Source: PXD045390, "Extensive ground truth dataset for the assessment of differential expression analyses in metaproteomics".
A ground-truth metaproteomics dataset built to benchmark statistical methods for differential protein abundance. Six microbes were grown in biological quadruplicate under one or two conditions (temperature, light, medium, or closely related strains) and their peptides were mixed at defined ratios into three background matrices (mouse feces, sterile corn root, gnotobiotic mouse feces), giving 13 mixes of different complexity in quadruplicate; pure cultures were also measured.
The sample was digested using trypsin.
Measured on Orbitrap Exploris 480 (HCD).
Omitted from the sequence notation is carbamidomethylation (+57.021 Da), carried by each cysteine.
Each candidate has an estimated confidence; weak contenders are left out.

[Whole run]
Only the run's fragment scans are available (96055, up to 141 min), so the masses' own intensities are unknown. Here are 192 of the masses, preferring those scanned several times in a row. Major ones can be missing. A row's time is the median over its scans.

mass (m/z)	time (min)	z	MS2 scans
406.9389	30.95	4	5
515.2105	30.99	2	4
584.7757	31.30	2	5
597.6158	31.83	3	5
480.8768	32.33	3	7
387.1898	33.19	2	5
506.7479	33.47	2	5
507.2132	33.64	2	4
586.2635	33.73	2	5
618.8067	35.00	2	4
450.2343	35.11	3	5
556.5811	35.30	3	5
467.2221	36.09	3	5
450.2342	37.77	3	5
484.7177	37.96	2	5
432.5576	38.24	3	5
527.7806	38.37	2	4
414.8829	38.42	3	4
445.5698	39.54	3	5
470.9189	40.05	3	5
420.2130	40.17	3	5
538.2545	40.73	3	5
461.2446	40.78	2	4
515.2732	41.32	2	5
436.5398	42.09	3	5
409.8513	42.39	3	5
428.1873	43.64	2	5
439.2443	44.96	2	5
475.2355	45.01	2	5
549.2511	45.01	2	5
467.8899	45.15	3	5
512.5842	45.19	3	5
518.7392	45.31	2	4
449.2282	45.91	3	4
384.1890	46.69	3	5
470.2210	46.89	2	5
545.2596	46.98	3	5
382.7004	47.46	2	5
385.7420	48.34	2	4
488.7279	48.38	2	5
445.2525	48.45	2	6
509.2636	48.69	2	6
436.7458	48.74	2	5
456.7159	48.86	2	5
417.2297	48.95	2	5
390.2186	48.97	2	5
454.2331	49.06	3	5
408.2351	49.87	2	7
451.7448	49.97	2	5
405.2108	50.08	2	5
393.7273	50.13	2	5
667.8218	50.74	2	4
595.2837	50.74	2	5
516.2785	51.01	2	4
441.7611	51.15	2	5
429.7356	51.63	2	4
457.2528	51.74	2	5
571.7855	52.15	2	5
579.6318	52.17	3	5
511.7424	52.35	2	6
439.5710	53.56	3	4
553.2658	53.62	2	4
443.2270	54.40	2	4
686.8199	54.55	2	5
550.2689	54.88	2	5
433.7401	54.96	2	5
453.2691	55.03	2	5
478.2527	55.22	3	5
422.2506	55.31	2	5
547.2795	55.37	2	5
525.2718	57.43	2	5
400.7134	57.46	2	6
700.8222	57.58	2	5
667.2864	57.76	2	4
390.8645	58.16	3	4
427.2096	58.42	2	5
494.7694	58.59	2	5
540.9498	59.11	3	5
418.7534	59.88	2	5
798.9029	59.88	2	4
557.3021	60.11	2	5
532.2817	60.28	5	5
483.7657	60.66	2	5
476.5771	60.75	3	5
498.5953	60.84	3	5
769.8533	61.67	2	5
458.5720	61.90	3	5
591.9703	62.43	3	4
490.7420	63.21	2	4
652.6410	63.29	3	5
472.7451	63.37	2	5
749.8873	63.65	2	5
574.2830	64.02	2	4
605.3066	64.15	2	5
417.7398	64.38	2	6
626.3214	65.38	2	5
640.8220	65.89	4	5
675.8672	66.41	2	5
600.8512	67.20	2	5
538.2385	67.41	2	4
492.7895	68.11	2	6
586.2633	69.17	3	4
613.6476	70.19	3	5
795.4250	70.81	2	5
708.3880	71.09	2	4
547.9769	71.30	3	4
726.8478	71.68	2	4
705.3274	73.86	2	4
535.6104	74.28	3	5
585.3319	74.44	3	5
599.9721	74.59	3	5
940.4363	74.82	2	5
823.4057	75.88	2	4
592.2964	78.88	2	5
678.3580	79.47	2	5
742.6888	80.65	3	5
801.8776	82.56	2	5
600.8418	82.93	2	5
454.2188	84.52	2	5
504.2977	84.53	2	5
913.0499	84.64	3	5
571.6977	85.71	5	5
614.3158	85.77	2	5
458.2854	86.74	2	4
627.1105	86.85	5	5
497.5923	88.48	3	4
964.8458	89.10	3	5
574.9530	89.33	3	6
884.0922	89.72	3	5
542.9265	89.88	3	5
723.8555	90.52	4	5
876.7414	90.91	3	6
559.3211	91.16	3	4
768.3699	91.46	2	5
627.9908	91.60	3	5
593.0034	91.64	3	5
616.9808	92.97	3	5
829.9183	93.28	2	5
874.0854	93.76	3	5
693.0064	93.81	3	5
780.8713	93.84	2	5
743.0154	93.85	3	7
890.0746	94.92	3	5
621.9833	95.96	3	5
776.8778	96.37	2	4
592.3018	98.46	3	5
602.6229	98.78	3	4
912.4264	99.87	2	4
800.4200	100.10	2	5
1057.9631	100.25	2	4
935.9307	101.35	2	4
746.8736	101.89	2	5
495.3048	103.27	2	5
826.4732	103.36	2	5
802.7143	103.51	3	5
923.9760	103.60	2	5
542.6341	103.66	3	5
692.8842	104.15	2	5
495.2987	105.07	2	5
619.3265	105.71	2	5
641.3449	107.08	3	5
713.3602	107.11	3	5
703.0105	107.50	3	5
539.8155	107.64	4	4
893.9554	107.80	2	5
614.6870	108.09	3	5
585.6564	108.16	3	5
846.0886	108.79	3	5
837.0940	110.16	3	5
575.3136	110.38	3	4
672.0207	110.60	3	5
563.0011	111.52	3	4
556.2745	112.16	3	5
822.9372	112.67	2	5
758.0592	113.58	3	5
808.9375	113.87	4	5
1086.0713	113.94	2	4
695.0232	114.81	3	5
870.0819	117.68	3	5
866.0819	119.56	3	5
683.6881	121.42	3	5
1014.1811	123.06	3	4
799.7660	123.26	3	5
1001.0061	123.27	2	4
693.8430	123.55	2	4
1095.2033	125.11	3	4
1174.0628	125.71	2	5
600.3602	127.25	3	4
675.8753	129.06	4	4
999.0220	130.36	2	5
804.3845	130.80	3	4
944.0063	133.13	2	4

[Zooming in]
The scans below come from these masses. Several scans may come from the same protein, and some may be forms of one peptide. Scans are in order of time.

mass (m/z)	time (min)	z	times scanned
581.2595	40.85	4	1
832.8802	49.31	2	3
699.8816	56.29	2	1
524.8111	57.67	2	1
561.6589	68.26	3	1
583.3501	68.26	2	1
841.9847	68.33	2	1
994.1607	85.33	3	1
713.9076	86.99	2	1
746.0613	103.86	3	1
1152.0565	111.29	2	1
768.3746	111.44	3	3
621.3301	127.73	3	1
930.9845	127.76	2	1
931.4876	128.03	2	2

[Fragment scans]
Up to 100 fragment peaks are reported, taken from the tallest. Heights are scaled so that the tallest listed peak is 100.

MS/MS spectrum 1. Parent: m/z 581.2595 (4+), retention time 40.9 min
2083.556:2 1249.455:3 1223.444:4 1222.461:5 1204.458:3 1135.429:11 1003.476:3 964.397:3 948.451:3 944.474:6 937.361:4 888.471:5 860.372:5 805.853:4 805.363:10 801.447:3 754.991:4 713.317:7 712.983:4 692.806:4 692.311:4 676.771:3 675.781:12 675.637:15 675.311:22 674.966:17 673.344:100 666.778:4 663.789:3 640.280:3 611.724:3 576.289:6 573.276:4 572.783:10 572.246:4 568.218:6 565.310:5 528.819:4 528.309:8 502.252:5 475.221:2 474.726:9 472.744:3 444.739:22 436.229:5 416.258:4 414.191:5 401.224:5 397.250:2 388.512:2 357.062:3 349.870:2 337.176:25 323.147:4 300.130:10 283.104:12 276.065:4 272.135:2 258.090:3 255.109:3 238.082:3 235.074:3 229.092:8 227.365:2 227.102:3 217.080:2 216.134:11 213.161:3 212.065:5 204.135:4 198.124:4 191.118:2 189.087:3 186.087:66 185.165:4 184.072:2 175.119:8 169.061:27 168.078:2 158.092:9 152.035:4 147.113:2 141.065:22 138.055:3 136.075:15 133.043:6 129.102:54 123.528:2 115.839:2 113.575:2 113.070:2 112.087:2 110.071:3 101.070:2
Fragment matches:
175.119  y1+
416.258  y4+
576.289  y5+
673.344  y6+
337.176  y6++
801.447  y7+
401.224  y7++
888.471  y8+
444.739  y8++
502.252  y9++
388.512  y10+++
692.311  y12++
805.363  y14++
674.966  y17+++
712.983  y18+++
186.087  b2+
300.130  b3+
713.317  b6+
436.229  y8-NH3++
168.078  b2-H2O+
169.061  b2-NH3+
283.104  b3-NH3+
158.092  a2+
272.135  a3+
198.124  int. SK-H2O
216.134  int. SK
227.102  int. PE
229.092  int. NN
258.090  int. PC
276.065  int. CD
414.191  int. PCR
112.087  imm(R-NH3)
133.043  imm(C(cam))
136.075  imm(Y)
692.806  y12++ isotope
Ranking:
- ANNPCRPEGYCDSKPCAVAR [0.99]
Source protein: Rrf2 family transcriptional regulator protein (rrf2, Q1MEA9, Rhizobium johnstonii)

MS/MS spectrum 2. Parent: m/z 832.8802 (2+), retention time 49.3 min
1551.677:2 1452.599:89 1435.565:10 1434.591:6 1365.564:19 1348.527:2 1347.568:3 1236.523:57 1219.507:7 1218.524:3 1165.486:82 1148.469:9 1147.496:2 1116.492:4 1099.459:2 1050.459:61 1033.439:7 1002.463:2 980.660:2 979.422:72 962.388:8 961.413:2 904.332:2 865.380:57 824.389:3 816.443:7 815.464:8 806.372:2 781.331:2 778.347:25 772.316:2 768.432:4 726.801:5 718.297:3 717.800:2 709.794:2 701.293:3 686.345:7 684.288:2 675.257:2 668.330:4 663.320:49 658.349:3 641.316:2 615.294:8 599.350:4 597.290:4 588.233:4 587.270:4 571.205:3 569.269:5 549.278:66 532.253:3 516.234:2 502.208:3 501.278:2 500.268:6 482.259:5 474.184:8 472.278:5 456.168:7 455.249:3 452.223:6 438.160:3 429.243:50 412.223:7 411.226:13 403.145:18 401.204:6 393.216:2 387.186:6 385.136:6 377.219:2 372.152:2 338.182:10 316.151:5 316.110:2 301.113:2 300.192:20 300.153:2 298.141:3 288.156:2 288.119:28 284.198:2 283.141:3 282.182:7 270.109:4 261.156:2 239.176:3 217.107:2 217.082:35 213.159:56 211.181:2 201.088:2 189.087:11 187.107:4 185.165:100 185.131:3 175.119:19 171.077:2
Fragment matches:
175.119  y1+
338.182  y2+
452.223  y3+
549.278  y4+
663.320  y5+
778.347  y6+
865.380  y7+
979.422  y8+
1050.459  y9+
1165.486  y10+
1236.523  y11+
1365.564  y12+
1452.599  y13+
726.801  y13++
1551.677  y14+
213.159  b2+
300.192  b3+
500.268  b5+
615.294  b6+
532.253  y4-NH3+
961.413  y8-H2O+
962.388  y8-NH3+
1033.439  y9-NH3+
1148.469  y10-NH3+
1219.507  y11-NH3+
1348.527  y12-NH3+
1434.591  y13-H2O+
1435.565  y13-NH3+
717.800  y13-H2O++
282.182  b3-H2O+
411.226  b4-H2O+
482.259  b5-H2O+
597.290  b6-H2O+
668.330  b7-H2O+
1099.459  b11-NH3+
185.165  a2+
472.278  a5+
187.107  int. VS
189.087  int. SE-CO
201.088  int. EA
217.082  int. SE
270.109  int. SEA-H2O
288.119  int. SEA
298.141  int. VSE-H2O
301.113  int. DAN
316.151  int. VSE
372.152  int. ADAN
387.186  int. VSEA
403.145  int. SEAD
718.297  y13-H2O++ isotope
Ranking:
- LVSEADANSDNPNYR [0.99]
Source protein: Uncharacterized protein (RL0890, Q1MKW7, Rhizobium johnstonii)

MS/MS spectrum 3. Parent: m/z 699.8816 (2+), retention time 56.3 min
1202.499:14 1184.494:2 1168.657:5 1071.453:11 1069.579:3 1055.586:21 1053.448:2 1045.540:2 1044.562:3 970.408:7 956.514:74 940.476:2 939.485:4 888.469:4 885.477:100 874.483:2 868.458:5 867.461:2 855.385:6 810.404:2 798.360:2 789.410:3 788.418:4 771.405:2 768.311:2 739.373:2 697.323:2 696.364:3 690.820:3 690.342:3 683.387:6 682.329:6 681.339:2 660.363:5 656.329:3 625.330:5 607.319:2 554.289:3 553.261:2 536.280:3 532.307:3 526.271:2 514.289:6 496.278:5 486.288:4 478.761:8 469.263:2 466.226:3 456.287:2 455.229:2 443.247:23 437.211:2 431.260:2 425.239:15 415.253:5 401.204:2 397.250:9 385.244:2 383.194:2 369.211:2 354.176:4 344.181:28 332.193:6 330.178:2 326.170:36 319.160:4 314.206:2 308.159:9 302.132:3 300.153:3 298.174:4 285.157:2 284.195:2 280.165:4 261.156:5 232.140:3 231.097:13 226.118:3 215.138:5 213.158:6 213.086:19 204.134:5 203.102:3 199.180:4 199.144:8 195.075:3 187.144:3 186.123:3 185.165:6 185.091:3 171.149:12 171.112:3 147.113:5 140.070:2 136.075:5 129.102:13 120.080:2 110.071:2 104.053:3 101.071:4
Fragment matches:
147.113  y1+
261.156  y2+
332.193  y3+
431.260  y4+
532.307  y5+
660.363  y6+
788.418  y7+
885.477  y8+
956.514  y9+
478.761  y9++
1055.586  y10+
1168.657  y11+
231.097  b2+
344.181  b3+
443.247  b4+
514.289  b5+
867.461  b8+
129.102  y1-H2O+
771.405  y7-NH3+
868.458  y8-NH3+
939.485  y9-NH3+
213.086  b2-H2O+
326.170  b3-H2O+
425.239  b4-H2O+
496.278  b5-H2O+
203.102  a2+
415.253  a4+
486.288  a5+
171.112  int. VA
185.165  int. LV-CO
187.144  int. TL-CO
213.158  int. LV
215.138  int. TL
226.118  int. PQ
284.195  int. LVA
285.157  int. VAN
314.206  int. TLV
354.176  int. PQQ
385.244  int. TLVA
554.289  int. PQQTV
625.330  int. PQQTVA
101.071  imm(Q)
Ranking:
- ETLVAPQQTVANK [0.99]
Source protein: Uncharacterized protein (RL0890, Q1MKW7, Rhizobium johnstonii)
Probably mixed in: VVMTDGTEYETR [z=2] - b2+ 199.144, y6+ 798.360, y7+ 855.385, y8+ 970.408, y9+ 1071.453, y10+ 1202.499

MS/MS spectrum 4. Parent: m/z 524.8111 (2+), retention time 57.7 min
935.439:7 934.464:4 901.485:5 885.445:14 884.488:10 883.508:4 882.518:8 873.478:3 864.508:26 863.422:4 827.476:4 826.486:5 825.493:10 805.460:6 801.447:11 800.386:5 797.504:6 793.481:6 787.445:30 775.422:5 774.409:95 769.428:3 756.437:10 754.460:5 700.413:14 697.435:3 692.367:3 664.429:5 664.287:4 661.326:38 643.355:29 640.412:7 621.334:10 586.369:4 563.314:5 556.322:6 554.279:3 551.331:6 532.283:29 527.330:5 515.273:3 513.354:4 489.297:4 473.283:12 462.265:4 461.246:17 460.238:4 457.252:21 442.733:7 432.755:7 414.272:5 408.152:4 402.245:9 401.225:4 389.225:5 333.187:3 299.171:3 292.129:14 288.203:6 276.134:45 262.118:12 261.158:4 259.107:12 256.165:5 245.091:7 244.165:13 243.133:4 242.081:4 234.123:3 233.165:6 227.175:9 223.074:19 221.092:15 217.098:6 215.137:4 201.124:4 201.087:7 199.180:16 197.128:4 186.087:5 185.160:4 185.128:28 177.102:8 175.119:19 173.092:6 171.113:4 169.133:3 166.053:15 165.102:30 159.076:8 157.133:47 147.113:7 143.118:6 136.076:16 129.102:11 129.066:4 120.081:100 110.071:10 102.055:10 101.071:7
Fragment matches:
147.113  y1+
244.165  y2+
414.272  y4+
551.331  y5+
864.508  y8+
432.755  y8++
489.297  y9++
185.128  b2+
256.165  b3+
692.367  b7+
805.460  b8+
129.102  y1-H2O+
787.445  b8-H2O+
884.488  b9-H2O+
157.133  a2+
102.055  imm(E)
110.071  imm(H)
Ranking:
- ALAELHGLPK [0.99]
Source protein: Rrf2 family transcriptional regulator protein (rrf2, Q1MEA9, Rhizobium johnstonii)
Probably mixed in: FQLEAGAASR [z=2] - y1+ 175.119, b2+ 276.134, y3+ 333.187, y5+ 461.246, y6+ 532.283, y7+ 661.326, y8+ 774.409

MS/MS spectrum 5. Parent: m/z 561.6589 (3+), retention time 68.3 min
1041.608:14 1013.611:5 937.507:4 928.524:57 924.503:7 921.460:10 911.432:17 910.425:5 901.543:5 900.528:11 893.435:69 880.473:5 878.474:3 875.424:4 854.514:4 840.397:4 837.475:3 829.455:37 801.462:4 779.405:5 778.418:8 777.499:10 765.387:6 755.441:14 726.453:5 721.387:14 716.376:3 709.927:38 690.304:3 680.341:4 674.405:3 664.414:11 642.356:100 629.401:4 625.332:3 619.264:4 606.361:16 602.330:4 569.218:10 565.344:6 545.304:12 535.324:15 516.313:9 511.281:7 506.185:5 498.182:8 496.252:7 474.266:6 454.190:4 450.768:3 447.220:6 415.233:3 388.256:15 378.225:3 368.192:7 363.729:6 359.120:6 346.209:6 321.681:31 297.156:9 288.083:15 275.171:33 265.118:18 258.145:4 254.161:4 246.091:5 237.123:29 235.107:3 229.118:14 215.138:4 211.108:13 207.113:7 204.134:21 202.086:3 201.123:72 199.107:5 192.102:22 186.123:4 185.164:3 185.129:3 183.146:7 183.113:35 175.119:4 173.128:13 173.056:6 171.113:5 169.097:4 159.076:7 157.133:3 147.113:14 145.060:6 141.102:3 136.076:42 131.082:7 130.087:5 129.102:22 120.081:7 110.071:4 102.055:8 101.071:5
Fragment matches:
147.113  y1+
275.171  y2+
346.209  y3+
474.266  y4+
545.304  y5+
642.356  y6+
321.681  y6++
755.441  y7+
378.225  y7++
854.514  y8+
709.927  y13++
265.118  b2+
716.376  b6+
829.455  b7+
415.233  b7++
928.524  b8+
1041.608  b9+
129.102  y1-H2O+
130.087  y1-NH3+
258.145  y2-NH3+
625.332  y6-NH3+
837.475  y8-NH3+
237.123  a2+
801.462  a7+
900.528  a8+
1013.611  a9+
141.102  int. PA-CO
169.097  int. PA
171.113  int. TP-CO
199.107  int. TP
215.138  int. TL
254.161  int. PR
297.156  int. PAQ
368.192  int. PAQA
496.252  int. PAQAQ
565.344  int. PRPTL
664.414  int. PRPTLV
101.071  imm(Q)
136.076  imm(Y)
Ranking:
- YTPRPTLVLPAQAQK [0.99]
Source protein: Uncharacterized protein (RL0890, Q1MKW7, Rhizobium johnstonii)

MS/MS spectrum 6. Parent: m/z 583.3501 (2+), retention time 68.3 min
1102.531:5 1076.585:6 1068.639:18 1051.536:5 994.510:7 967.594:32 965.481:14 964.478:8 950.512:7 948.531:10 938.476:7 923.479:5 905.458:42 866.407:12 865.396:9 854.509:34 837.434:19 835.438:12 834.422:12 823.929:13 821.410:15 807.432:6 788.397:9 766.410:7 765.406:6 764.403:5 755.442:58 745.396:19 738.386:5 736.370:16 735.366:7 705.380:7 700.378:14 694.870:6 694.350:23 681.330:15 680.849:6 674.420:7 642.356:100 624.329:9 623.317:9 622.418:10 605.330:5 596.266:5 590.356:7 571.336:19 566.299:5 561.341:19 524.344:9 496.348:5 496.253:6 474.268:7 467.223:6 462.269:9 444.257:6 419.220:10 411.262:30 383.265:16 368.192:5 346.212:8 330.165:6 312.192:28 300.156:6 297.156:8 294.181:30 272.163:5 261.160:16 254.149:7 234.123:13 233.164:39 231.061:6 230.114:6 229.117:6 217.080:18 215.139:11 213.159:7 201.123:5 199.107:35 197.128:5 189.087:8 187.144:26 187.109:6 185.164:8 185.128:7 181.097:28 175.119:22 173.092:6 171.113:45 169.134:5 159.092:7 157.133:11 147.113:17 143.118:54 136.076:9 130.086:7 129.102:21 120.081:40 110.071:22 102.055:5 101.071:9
Against scan 5, this peptide measures about 517.27 Da lighter. Recurring here: scan 5's y1+, y3+, y4+, y6+, y7+ and y8+. Shifted by that mass: scan 5's b6+ to 199.107 (b2+ here), b7+ to 312.192 (b3+ here), b8+ to 411.262 (b4+ here), b9+ to 524.344 (b5+ here).
Fragment matches:
147.113  y1+
346.212  y3+
474.268  y4+
642.356  y6+
755.442  y7+
854.509  y8+
967.594  y9+
1068.639  y10+
199.107  b2+
312.192  b3+
411.262  b4+
524.344  b5+
129.102  y1-H2O+
130.086  y1-NH3+
181.097  b2-H2O+
294.181  b3-H2O+
674.420  b7-H2O+
171.113  a2+
383.265  a4+
496.348  a5+
297.156  int. PAQ
368.192  int. PAQA
496.253  int. PAQAQ
101.071  imm(Q)
Ranking:
- PTLVLPAQAQK [0.99]
Source protein: Uncharacterized protein (RL0890, Q1MKW7, Rhizobium johnstonii)

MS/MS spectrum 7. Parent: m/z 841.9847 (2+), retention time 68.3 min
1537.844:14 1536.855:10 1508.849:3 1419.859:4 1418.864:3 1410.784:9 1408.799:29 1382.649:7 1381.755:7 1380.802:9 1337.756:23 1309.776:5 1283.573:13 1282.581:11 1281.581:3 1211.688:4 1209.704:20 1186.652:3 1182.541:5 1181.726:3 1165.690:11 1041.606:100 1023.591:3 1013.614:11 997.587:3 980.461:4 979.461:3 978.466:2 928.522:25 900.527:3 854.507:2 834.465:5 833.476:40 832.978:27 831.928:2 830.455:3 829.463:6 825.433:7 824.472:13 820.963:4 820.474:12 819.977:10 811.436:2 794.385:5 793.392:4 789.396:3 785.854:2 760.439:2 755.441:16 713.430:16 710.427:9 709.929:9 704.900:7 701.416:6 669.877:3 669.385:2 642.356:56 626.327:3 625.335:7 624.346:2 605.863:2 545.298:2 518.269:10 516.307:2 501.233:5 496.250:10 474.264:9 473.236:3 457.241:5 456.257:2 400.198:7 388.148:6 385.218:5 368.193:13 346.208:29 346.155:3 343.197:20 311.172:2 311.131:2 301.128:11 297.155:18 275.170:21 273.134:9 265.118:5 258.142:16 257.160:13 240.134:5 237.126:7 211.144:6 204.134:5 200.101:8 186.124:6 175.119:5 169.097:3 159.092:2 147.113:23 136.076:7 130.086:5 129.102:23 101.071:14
Same neutral mass as scan 5, at another charge and at about the same time. Shared peaks include scan 5's y2+, y3+, y4+, y5+, y6+, y7+, y8+ and y13++.
Fragment matches:
147.113  y1+
275.170  y2+
346.208  y3+
474.264  y4+
545.298  y5+
642.356  y6+
755.441  y7+
854.507  y8+
1165.690  y11+
1418.864  y13+
709.929  y13++
265.118  b2+
518.269  b4+
829.463  b7+
928.522  b8+
1041.606  b9+
1209.704  b11+
1337.756  b12+
669.385  b12++
1408.799  b13+
704.900  b13++
1536.855  b14+
129.102  y1-H2O+
130.086  y1-NH3+
257.160  y2-H2O+
258.142  y2-NH3+
457.241  y4-NH3+
625.335  y6-NH3+
701.416  y13-NH3++
811.436  b7-H2O+
456.257  b8-NH3++
1023.591  b9-H2O+
237.126  a2+
900.527  a8+
1013.614  a9+
1380.802  a13+
1508.849  a14+
832.978  precursor-H2O++
833.476  precursor-NH3++
169.097  int. PA
200.101  int. AQ
211.144  int. LP
297.155  int. PAQ
368.193  int. PAQA
496.250  int. PAQAQ
101.071  imm(Q)
136.076  imm(Y)
710.427  y13++ isotope
1419.859  y13+ isotope
Ranking:
- YTPRPTLVLPAQAQK [0.99]
Source protein: Uncharacterized protein (RL0890, Q1MKW7, Rhizobium johnstonii)

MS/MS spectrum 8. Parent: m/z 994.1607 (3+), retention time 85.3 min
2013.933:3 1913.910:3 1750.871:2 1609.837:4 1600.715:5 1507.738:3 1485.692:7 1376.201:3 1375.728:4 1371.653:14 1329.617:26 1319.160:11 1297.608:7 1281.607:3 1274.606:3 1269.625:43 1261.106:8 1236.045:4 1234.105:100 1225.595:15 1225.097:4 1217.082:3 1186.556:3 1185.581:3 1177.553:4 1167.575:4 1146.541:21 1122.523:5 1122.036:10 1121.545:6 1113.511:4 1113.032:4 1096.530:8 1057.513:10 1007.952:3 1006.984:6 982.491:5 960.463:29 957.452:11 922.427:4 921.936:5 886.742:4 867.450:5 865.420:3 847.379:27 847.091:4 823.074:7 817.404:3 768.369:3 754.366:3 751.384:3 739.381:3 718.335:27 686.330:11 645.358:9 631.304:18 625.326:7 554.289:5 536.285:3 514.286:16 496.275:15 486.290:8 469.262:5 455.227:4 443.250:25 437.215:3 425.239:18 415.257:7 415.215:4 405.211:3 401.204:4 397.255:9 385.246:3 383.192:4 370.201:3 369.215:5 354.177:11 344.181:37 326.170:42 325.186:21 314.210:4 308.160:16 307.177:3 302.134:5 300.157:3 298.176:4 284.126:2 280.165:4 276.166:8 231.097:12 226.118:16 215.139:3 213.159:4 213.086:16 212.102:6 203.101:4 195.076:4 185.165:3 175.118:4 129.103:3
Compared with scan 3, this peptide measures about 1581.71 Da heavier. The peaks in common include that scan's b2+, b3+, b4+, b5+ and b8+. Shifted by that mass, divided by the ion's charge: that scan's y3+ to 1913.910 (y16+ here), y9++ to 1269.625 (y22++ here).
Fragment matches:
175.118  y1+
276.166  y2+
405.211  y3+
631.304  y5+
718.335  y6+
847.379  y7+
960.463  y8+
1146.541  y9+
1274.606  y10+
1371.653  y11+
686.330  y11++
1485.692  y12+
1600.715  y13+
921.936  y15++
1913.910  y16+
957.452  y16++
1006.984  y17++
1057.513  y18++
1121.545  y19++
1185.581  y20++
1234.105  y21++
1269.625  y22++
1319.160  y23++
231.097  b2+
344.181  b3+
443.250  b4+
514.286  b5+
867.450  b8+
1609.837  b15+
1113.032  y19-NH3++
1225.097  y21-H2O++
1225.595  y21-NH3++
1261.106  y22-NH3++
213.086  b2-H2O+
326.170  b3-H2O+
425.239  b4-H2O+
496.275  b5-H2O+
739.381  b14-H2O++
203.101  a2+
415.257  a4+
486.290  a5+
185.165  int. LV-CO
212.102  int. NP
213.159  int. LV
215.139  int. TL
226.118  int. PQ
354.177  int. PQQ
385.246  int. TLVA
455.227  int. PQQT
554.289  int. PQQTV
625.326  int. PQQTVA
Ranking:
- ETLVAPQQTVANKDNPQWLESPEETR [0.99]
Source protein: Uncharacterized protein (RL0890, Q1MKW7, Rhizobium johnstonii)

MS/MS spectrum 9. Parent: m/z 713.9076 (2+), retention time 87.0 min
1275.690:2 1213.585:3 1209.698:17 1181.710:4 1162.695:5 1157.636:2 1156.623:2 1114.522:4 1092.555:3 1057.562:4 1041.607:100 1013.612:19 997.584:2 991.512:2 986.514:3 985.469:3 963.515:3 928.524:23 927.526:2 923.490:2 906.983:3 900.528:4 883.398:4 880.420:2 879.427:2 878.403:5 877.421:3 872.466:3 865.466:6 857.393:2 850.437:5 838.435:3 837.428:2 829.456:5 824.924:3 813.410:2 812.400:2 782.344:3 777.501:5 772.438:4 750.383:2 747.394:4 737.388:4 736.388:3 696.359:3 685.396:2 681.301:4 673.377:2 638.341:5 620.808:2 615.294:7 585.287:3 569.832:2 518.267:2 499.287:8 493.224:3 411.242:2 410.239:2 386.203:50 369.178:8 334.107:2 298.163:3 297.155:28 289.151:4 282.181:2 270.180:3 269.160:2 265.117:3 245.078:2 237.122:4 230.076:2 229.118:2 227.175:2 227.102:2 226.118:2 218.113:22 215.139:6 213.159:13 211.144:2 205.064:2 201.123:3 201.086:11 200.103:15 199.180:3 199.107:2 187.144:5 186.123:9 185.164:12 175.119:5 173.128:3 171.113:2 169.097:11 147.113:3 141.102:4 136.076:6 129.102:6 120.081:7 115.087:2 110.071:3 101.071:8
Compared with scan 7, this peptide measures about 256.15 Da lighter. The peaks in common include scan 7's b2+, b4+, b7+, b8+, b9+ and b11+. Moved by the same mass: scan 7's y4+ to 218.113 (y2+ here), y5+ to 289.151 (y3+ here), y6+ to 386.203 (y4+ here), y7+ to 499.287 (y5+ here), y13+ to 1162.695 (y11+ here).
Fragment matches:
218.113  y2+
289.151  y3+
386.203  y4+
499.287  y5+
1162.695  y11+
265.117  b2+
518.267  b4+
829.456  b7+
928.524  b8+
1041.607  b9+
569.832  b10++
1209.698  b11+
200.103  y2-H2O+
201.086  y2-NH3+
369.178  y4-NH3+
237.122  a2+
900.528  a8+
1013.612  a9+
1181.710  a11+
141.102  int. PA-CO
169.097  int. PA
171.113  int. TP-CO
185.164  int. LV-CO
187.144  int. TL-CO
199.107  int. TP
211.144  int. LP
213.159  int. LV
215.139  int. TL
282.181  int. LPA
297.155  int. PAQ
410.239  int. LPAQ
101.071  imm(Q)
136.076  imm(Y)
Ranking:
- YTPRPTLVLPAQA [0.99]
Source protein: Uncharacterized protein (RL0890, Q1MKW7, Rhizobium johnstonii)

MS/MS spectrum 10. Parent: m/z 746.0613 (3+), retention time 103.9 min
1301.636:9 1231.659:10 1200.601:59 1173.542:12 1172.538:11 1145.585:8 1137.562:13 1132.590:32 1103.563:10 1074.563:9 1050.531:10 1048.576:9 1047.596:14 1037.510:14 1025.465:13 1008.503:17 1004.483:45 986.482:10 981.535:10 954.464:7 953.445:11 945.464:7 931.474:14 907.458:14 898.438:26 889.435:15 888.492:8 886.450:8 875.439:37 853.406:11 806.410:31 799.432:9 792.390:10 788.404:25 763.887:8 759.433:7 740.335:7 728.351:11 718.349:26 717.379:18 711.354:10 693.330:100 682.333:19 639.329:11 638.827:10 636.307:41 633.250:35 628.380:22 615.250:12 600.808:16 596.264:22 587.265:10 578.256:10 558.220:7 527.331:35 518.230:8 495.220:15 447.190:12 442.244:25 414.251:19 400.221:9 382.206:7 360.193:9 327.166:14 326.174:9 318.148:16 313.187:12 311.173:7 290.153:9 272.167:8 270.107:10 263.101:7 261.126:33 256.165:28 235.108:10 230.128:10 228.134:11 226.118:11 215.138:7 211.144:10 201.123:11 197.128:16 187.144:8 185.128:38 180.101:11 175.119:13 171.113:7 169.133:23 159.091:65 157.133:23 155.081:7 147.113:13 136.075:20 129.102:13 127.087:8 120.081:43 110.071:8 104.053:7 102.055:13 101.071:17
Fragment matches:
175.119  y1+
636.307  y6+
693.330  y7+
806.410  y8+
907.458  y9+
1008.503  y10+
1137.562  y11+
185.128  b2+
313.187  b3+
400.221  b4+
799.432  b8+
886.450  b9+
261.126  y5-H2O++
788.404  y8-H2O+
889.435  y9-H2O+
853.406  y17-NH3++
382.206  b4-H2O+
711.354  b7-NH3+
981.535  b10-H2O+
157.133  a2+
101.071  imm(Q)
102.055  imm(E)
136.075  imm(Y)
Ranking:
- ALQSLSQASLVETTLGPSGGYR selected as M+1 [0.99]
Source protein: Rrf2 family transcriptional regulator protein (rrf2, Q1MEA9, Rhizobium johnstonii)

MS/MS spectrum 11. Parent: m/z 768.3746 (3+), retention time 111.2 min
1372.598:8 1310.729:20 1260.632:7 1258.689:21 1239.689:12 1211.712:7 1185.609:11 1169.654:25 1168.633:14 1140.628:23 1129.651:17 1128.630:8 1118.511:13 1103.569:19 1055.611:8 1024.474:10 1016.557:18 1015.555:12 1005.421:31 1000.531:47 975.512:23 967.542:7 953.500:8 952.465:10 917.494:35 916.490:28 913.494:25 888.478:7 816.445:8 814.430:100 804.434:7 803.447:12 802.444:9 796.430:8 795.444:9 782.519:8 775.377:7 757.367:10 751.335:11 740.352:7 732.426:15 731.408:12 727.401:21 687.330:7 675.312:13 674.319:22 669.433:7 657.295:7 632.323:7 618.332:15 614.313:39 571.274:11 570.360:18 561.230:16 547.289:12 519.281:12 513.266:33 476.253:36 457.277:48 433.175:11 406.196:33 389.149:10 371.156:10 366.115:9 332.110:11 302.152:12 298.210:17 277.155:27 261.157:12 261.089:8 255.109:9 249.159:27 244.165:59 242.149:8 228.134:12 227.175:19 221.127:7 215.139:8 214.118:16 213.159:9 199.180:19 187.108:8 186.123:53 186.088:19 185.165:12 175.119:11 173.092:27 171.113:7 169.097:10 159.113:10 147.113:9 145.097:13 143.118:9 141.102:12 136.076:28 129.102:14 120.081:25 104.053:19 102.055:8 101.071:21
Fragment matches:
147.113  y1+
244.165  y2+
513.266  y5+
614.313  y6+
727.401  y7+
814.430  y8+
913.494  y9+
1000.531  y10+
1185.609  y12+
173.092  b2+
433.175  b4+
561.230  b5+
674.319  b6+
1005.421  b9+
1118.511  b10+
129.102  y1-H2O+
796.430  y8-H2O+
657.295  b6-NH3+
1372.598  b13-H2O+
145.097  a2+
332.110  int. TDD
371.156  int. TGPD
389.149  int. MEQ
101.071  imm(Q)
102.055  imm(E)
104.053  imm(M)
Ranking:
- TAMEQLTDDLGQSVSLTGPDPK [0.99]
Source protein: Uncharacterized protein (RL0890, Q1MKW7, Rhizobium johnstonii)
Probably mixed in: IYELVNALAAPMTK [z=2] - b2+ 277.155, b3+ 406.196, y4+ 476.253, b4+ 519.281, y5+ 547.289, y6+ 618.332, y7+ 731.408, y8+ 802.444, y9+ 916.490, y10+ 1015.555

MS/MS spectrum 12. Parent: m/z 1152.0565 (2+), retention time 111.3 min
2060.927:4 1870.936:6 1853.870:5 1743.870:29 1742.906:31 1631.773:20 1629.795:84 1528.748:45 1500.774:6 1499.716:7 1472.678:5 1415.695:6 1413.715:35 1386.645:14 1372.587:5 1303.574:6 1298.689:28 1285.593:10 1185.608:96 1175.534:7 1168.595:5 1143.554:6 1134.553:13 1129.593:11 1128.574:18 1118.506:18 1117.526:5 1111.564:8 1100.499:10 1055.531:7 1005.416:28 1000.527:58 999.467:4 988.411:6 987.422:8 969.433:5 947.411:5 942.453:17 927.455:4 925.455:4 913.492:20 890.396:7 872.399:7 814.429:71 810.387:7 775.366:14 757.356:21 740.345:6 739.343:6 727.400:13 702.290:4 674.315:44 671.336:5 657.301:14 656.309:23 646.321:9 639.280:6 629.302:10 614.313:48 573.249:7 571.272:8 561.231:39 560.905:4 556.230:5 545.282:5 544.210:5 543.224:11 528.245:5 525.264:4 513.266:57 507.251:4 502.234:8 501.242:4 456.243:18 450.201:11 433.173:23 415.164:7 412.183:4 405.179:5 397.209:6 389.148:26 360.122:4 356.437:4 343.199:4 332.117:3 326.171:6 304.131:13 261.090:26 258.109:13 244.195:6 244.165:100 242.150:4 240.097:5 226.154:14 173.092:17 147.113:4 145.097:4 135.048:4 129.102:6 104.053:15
The same neutral mass as scan 11, at another charge and at about the same time. The peaks in common include scan 11's y2+, y5+, y6+, y7+, y8+, y9+, y10+ and y12+.
Fragment matches:
147.113  y1+
244.165  y2+
456.243  y4+
513.266  y5+
614.313  y6+
727.400  y7+
814.429  y8+
913.492  y9+
1000.527  y10+
1128.574  y11+
1185.608  y12+
1298.689  y13+
1413.715  y14+
1528.748  y15+
1629.795  y16+
1870.936  y18+
173.092  b2+
304.131  b3+
433.173  b4+
561.231  b5+
674.315  b6+
775.366  b7+
890.396  b8+
1005.416  b9+
1118.506  b10+
1175.534  b11+
1303.574  b12+
129.102  y1-H2O+
226.154  y2-H2O+
1111.564  y11-NH3+
1168.595  y12-NH3+
927.455  y18-NH3++
415.164  b4-H2O+
543.224  b5-H2O+
544.210  b5-NH3+
656.309  b6-H2O+
757.356  b7-H2O+
1100.499  b10-H2O+
1372.587  b13-H2O+
145.097  a2+
405.179  a4+
646.321  a6+
1143.554  precursor-NH3++
240.097  int. EQ-H2O
242.150  int. QL
258.109  int. EQ
261.090  int. ME
343.199  int. QLT
389.148  int. MEQ
502.234  int. MEQL
104.053  imm(M)
Ranking:
- TAMEQLTDDLGQSVSLTGPDPK [0.99]
Source protein: Uncharacterized protein (RL0890, Q1MKW7, Rhizobium johnstonii)

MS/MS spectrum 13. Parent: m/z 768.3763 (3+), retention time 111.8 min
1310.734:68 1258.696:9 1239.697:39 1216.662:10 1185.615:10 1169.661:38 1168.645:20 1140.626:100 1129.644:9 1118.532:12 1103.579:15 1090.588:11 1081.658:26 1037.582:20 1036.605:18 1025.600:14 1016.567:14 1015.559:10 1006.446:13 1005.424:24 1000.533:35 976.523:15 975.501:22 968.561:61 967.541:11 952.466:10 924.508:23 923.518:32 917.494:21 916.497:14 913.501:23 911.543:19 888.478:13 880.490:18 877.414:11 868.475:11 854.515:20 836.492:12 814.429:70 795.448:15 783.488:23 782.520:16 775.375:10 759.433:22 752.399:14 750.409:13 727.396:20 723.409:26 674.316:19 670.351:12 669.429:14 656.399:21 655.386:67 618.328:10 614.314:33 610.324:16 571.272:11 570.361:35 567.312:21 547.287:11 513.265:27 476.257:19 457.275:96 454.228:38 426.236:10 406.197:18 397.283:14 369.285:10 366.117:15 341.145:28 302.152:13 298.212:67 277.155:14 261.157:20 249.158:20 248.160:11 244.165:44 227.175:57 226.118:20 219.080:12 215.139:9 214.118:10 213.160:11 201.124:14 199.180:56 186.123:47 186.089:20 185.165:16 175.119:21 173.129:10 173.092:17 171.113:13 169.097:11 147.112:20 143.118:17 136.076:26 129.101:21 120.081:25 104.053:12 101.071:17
Same precursor as scan 11. Recurring here: that scan's y2+, y5+, y6+, y7+, y8+, y9+, y10+ and y12+.
Fragment matches:
147.112  y1+
244.165  y2+
513.265  y5+
614.314  y6+
727.396  y7+
814.429  y8+
913.501  y9+
1000.533  y10+
1185.615  y12+
173.092  b2+
674.316  b6+
775.375  b7+
1005.424  b9+
129.101  y1-H2O+
101.071  imm(Q)
104.053  imm(M)
Ranking:
- TAMEQLTDDLGQSVSLTGPDPK [0.99]
Source protein: Uncharacterized protein (RL0890, Q1MKW7, Rhizobium johnstonii)
Probably mixed in: LLAVDNELVLPVNK [z=2] - b2+ 227.175, y2+ 261.157, b3+ 298.212, b4+ 397.283, y4+ 457.275, y5+ 570.361, y6+ 669.429, b8+ 868.475, b9+ 967.541, y9+ 1025.600, y10+ 1140.626, y11+ 1239.697, y12+ 1310.734

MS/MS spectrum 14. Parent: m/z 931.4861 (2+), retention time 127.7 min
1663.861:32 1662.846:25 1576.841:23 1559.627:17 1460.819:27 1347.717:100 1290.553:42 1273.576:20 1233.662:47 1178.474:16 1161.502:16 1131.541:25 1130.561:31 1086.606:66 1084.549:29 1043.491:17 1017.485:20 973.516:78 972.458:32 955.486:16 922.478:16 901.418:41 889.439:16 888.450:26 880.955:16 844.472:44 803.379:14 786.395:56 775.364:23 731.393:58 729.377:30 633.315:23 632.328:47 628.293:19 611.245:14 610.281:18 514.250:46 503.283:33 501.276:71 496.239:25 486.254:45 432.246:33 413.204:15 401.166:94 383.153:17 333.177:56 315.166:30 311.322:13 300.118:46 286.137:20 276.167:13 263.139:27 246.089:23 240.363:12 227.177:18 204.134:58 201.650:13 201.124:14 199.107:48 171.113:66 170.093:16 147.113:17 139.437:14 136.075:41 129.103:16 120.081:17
Fragment matches:
147.113  y1+
204.134  y2+
333.177  y3+
432.246  y4+
503.283  y5+
632.328  y6+
731.393  y7+
844.472  y8+
973.516  y9+
1086.606  y10+
1233.662  y11+
1347.717  y12+
1460.819  y13+
1662.846  y15+
199.107  b2+
286.137  b3+
401.166  b4+
514.250  b5+
628.293  b6+
775.364  b7+
888.450  b8+
1017.485  b9+
1130.561  b10+
129.103  y1-H2O+
315.166  y3-H2O+
486.254  y5-NH3+
383.153  b4-H2O+
496.239  b5-H2O+
610.281  b6-H2O+
171.113  a2+
922.478  precursor-NH3++
300.118  int. PSD
413.204  int. PSDI
120.081  imm(F)
1663.861  y15+ isotope
Ranking:
- TPSDINFLEIVEAVEGK selected as M+1 [0.99]
Source protein: Rrf2 family transcriptional regulator protein (rrf2, Q1MEA9, Rhizobium johnstonii)

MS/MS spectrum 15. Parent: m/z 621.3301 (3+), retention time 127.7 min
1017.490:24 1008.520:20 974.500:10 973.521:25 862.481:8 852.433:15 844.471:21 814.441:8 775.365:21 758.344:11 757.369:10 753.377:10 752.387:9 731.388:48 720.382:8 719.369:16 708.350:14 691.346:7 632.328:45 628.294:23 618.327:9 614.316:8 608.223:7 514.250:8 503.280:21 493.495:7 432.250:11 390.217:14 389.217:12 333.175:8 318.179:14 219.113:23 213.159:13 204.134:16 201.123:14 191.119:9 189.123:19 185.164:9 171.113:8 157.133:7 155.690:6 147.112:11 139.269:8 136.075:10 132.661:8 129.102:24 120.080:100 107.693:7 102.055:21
Fragment matches:
147.112  y1+
204.134  y2+
333.175  y3+
432.250  y4+
503.280  y5+
632.328  y6+
731.388  y7+
844.471  y8+
973.521  y9+
514.250  b5+
628.294  b6+
775.365  b7+
1017.490  b9+
129.102  y1-H2O+
614.316  y6-H2O+
758.344  b7-NH3+
171.113  a2+
185.164  int. IV-CO
213.159  int. IV
102.055  imm(E)
120.080  imm(F)
Ranking:
- TPSDINFLEIVEAVEGK selected as M+1 [0.99]
Source protein: Rrf2 family transcriptional regulator protein (rrf2, Q1MEA9, Rhizobium johnstonii)

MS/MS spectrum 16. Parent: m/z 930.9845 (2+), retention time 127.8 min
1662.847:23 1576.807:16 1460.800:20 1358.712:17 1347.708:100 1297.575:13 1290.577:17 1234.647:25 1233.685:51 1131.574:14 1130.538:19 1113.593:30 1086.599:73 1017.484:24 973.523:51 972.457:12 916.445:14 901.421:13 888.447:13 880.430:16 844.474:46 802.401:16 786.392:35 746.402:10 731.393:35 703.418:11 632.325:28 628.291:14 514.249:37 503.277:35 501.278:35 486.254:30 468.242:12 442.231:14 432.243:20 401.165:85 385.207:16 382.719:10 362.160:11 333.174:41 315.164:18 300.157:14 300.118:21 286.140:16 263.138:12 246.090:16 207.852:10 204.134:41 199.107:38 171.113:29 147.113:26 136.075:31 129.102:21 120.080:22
Fragment matches:
147.113  y1+
204.134  y2+
333.174  y3+
432.243  y4+
503.277  y5+
632.325  y6+
731.393  y7+
844.474  y8+
973.523  y9+
1086.599  y10+
1233.685  y11+
1347.708  y12+
1460.800  y13+
1662.847  y15+
199.107  b2+
286.140  b3+
401.165  b4+
514.249  b5+
628.291  b6+
888.447  b8+
1017.484  b9+
129.102  y1-H2O+
315.164  y3-H2O+
486.254  y5-NH3+
171.113  a2+
300.118  int. PSD
300.157  int. VEA
120.080  imm(F)
Ranking:
- TPSDINFLEIVEAVEGK [0.99]
Source protein: Rrf2 family transcriptional regulator protein (rrf2, Q1MEA9, Rhizobium johnstonii)

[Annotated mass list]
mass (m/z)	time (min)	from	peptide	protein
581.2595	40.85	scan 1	ANNPCRPEGYCDSKPCAVAR	rrf2
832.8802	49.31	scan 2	LVSEADANSDNPNYR	Uncharacterized protein (Q1MKW7)
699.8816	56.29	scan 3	ETLVAPQQTVANK	Uncharacterized protein (Q1MKW7)
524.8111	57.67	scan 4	ALAELHGLPK	rrf2
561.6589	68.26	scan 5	YTPRPTLVLPAQAQK	Uncharacterized protein (Q1MKW7)
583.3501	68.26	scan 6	PTLVLPAQAQK	Uncharacterized protein (Q1MKW7)
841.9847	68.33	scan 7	YTPRPTLVLPAQAQK	Uncharacterized protein (Q1MKW7)
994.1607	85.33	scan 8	ETLVAPQQTVANKDNPQWLESPEETR	Uncharacterized protein (Q1MKW7)
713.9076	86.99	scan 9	YTPRPTLVLPAQA	Uncharacterized protein (Q1MKW7)
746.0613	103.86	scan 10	ALQSLSQASLVETTLGPSGGYR selected as M+1	rrf2
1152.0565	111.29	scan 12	TAMEQLTDDLGQSVSLTGPDPK	Uncharacterized protein (Q1MKW7)
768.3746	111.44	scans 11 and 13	TAMEQLTDDLGQSVSLTGPDPK	Uncharacterized protein (Q1MKW7)
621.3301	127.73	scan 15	TPSDINFLEIVEAVEGK selected as M+1	rrf2
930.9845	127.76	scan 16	TPSDINFLEIVEAVEGK	rrf2
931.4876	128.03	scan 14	TPSDINFLEIVEAVEGK selected as M+1	rrf2

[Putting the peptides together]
- Scans 1, 4, 10, 14, 15 and 16: 4 peptides of Rrf2 family transcriptional regulator protein (rrf2, Q1MEA9, Rhizobium johnstonii). These scans cover residues 30-39, 45-66, 70-86 and 97-116 of its 162 residues.
- Scans 2, 3, 5, 6, 7, 8, 9, 11, 12 and 13: 7 peptides of Uncharacterized protein (RL0890, Q1MKW7, Rhizobium johnstonii). These scans cover residues 79-100, 106-146 and 149-163 of its 251 residues.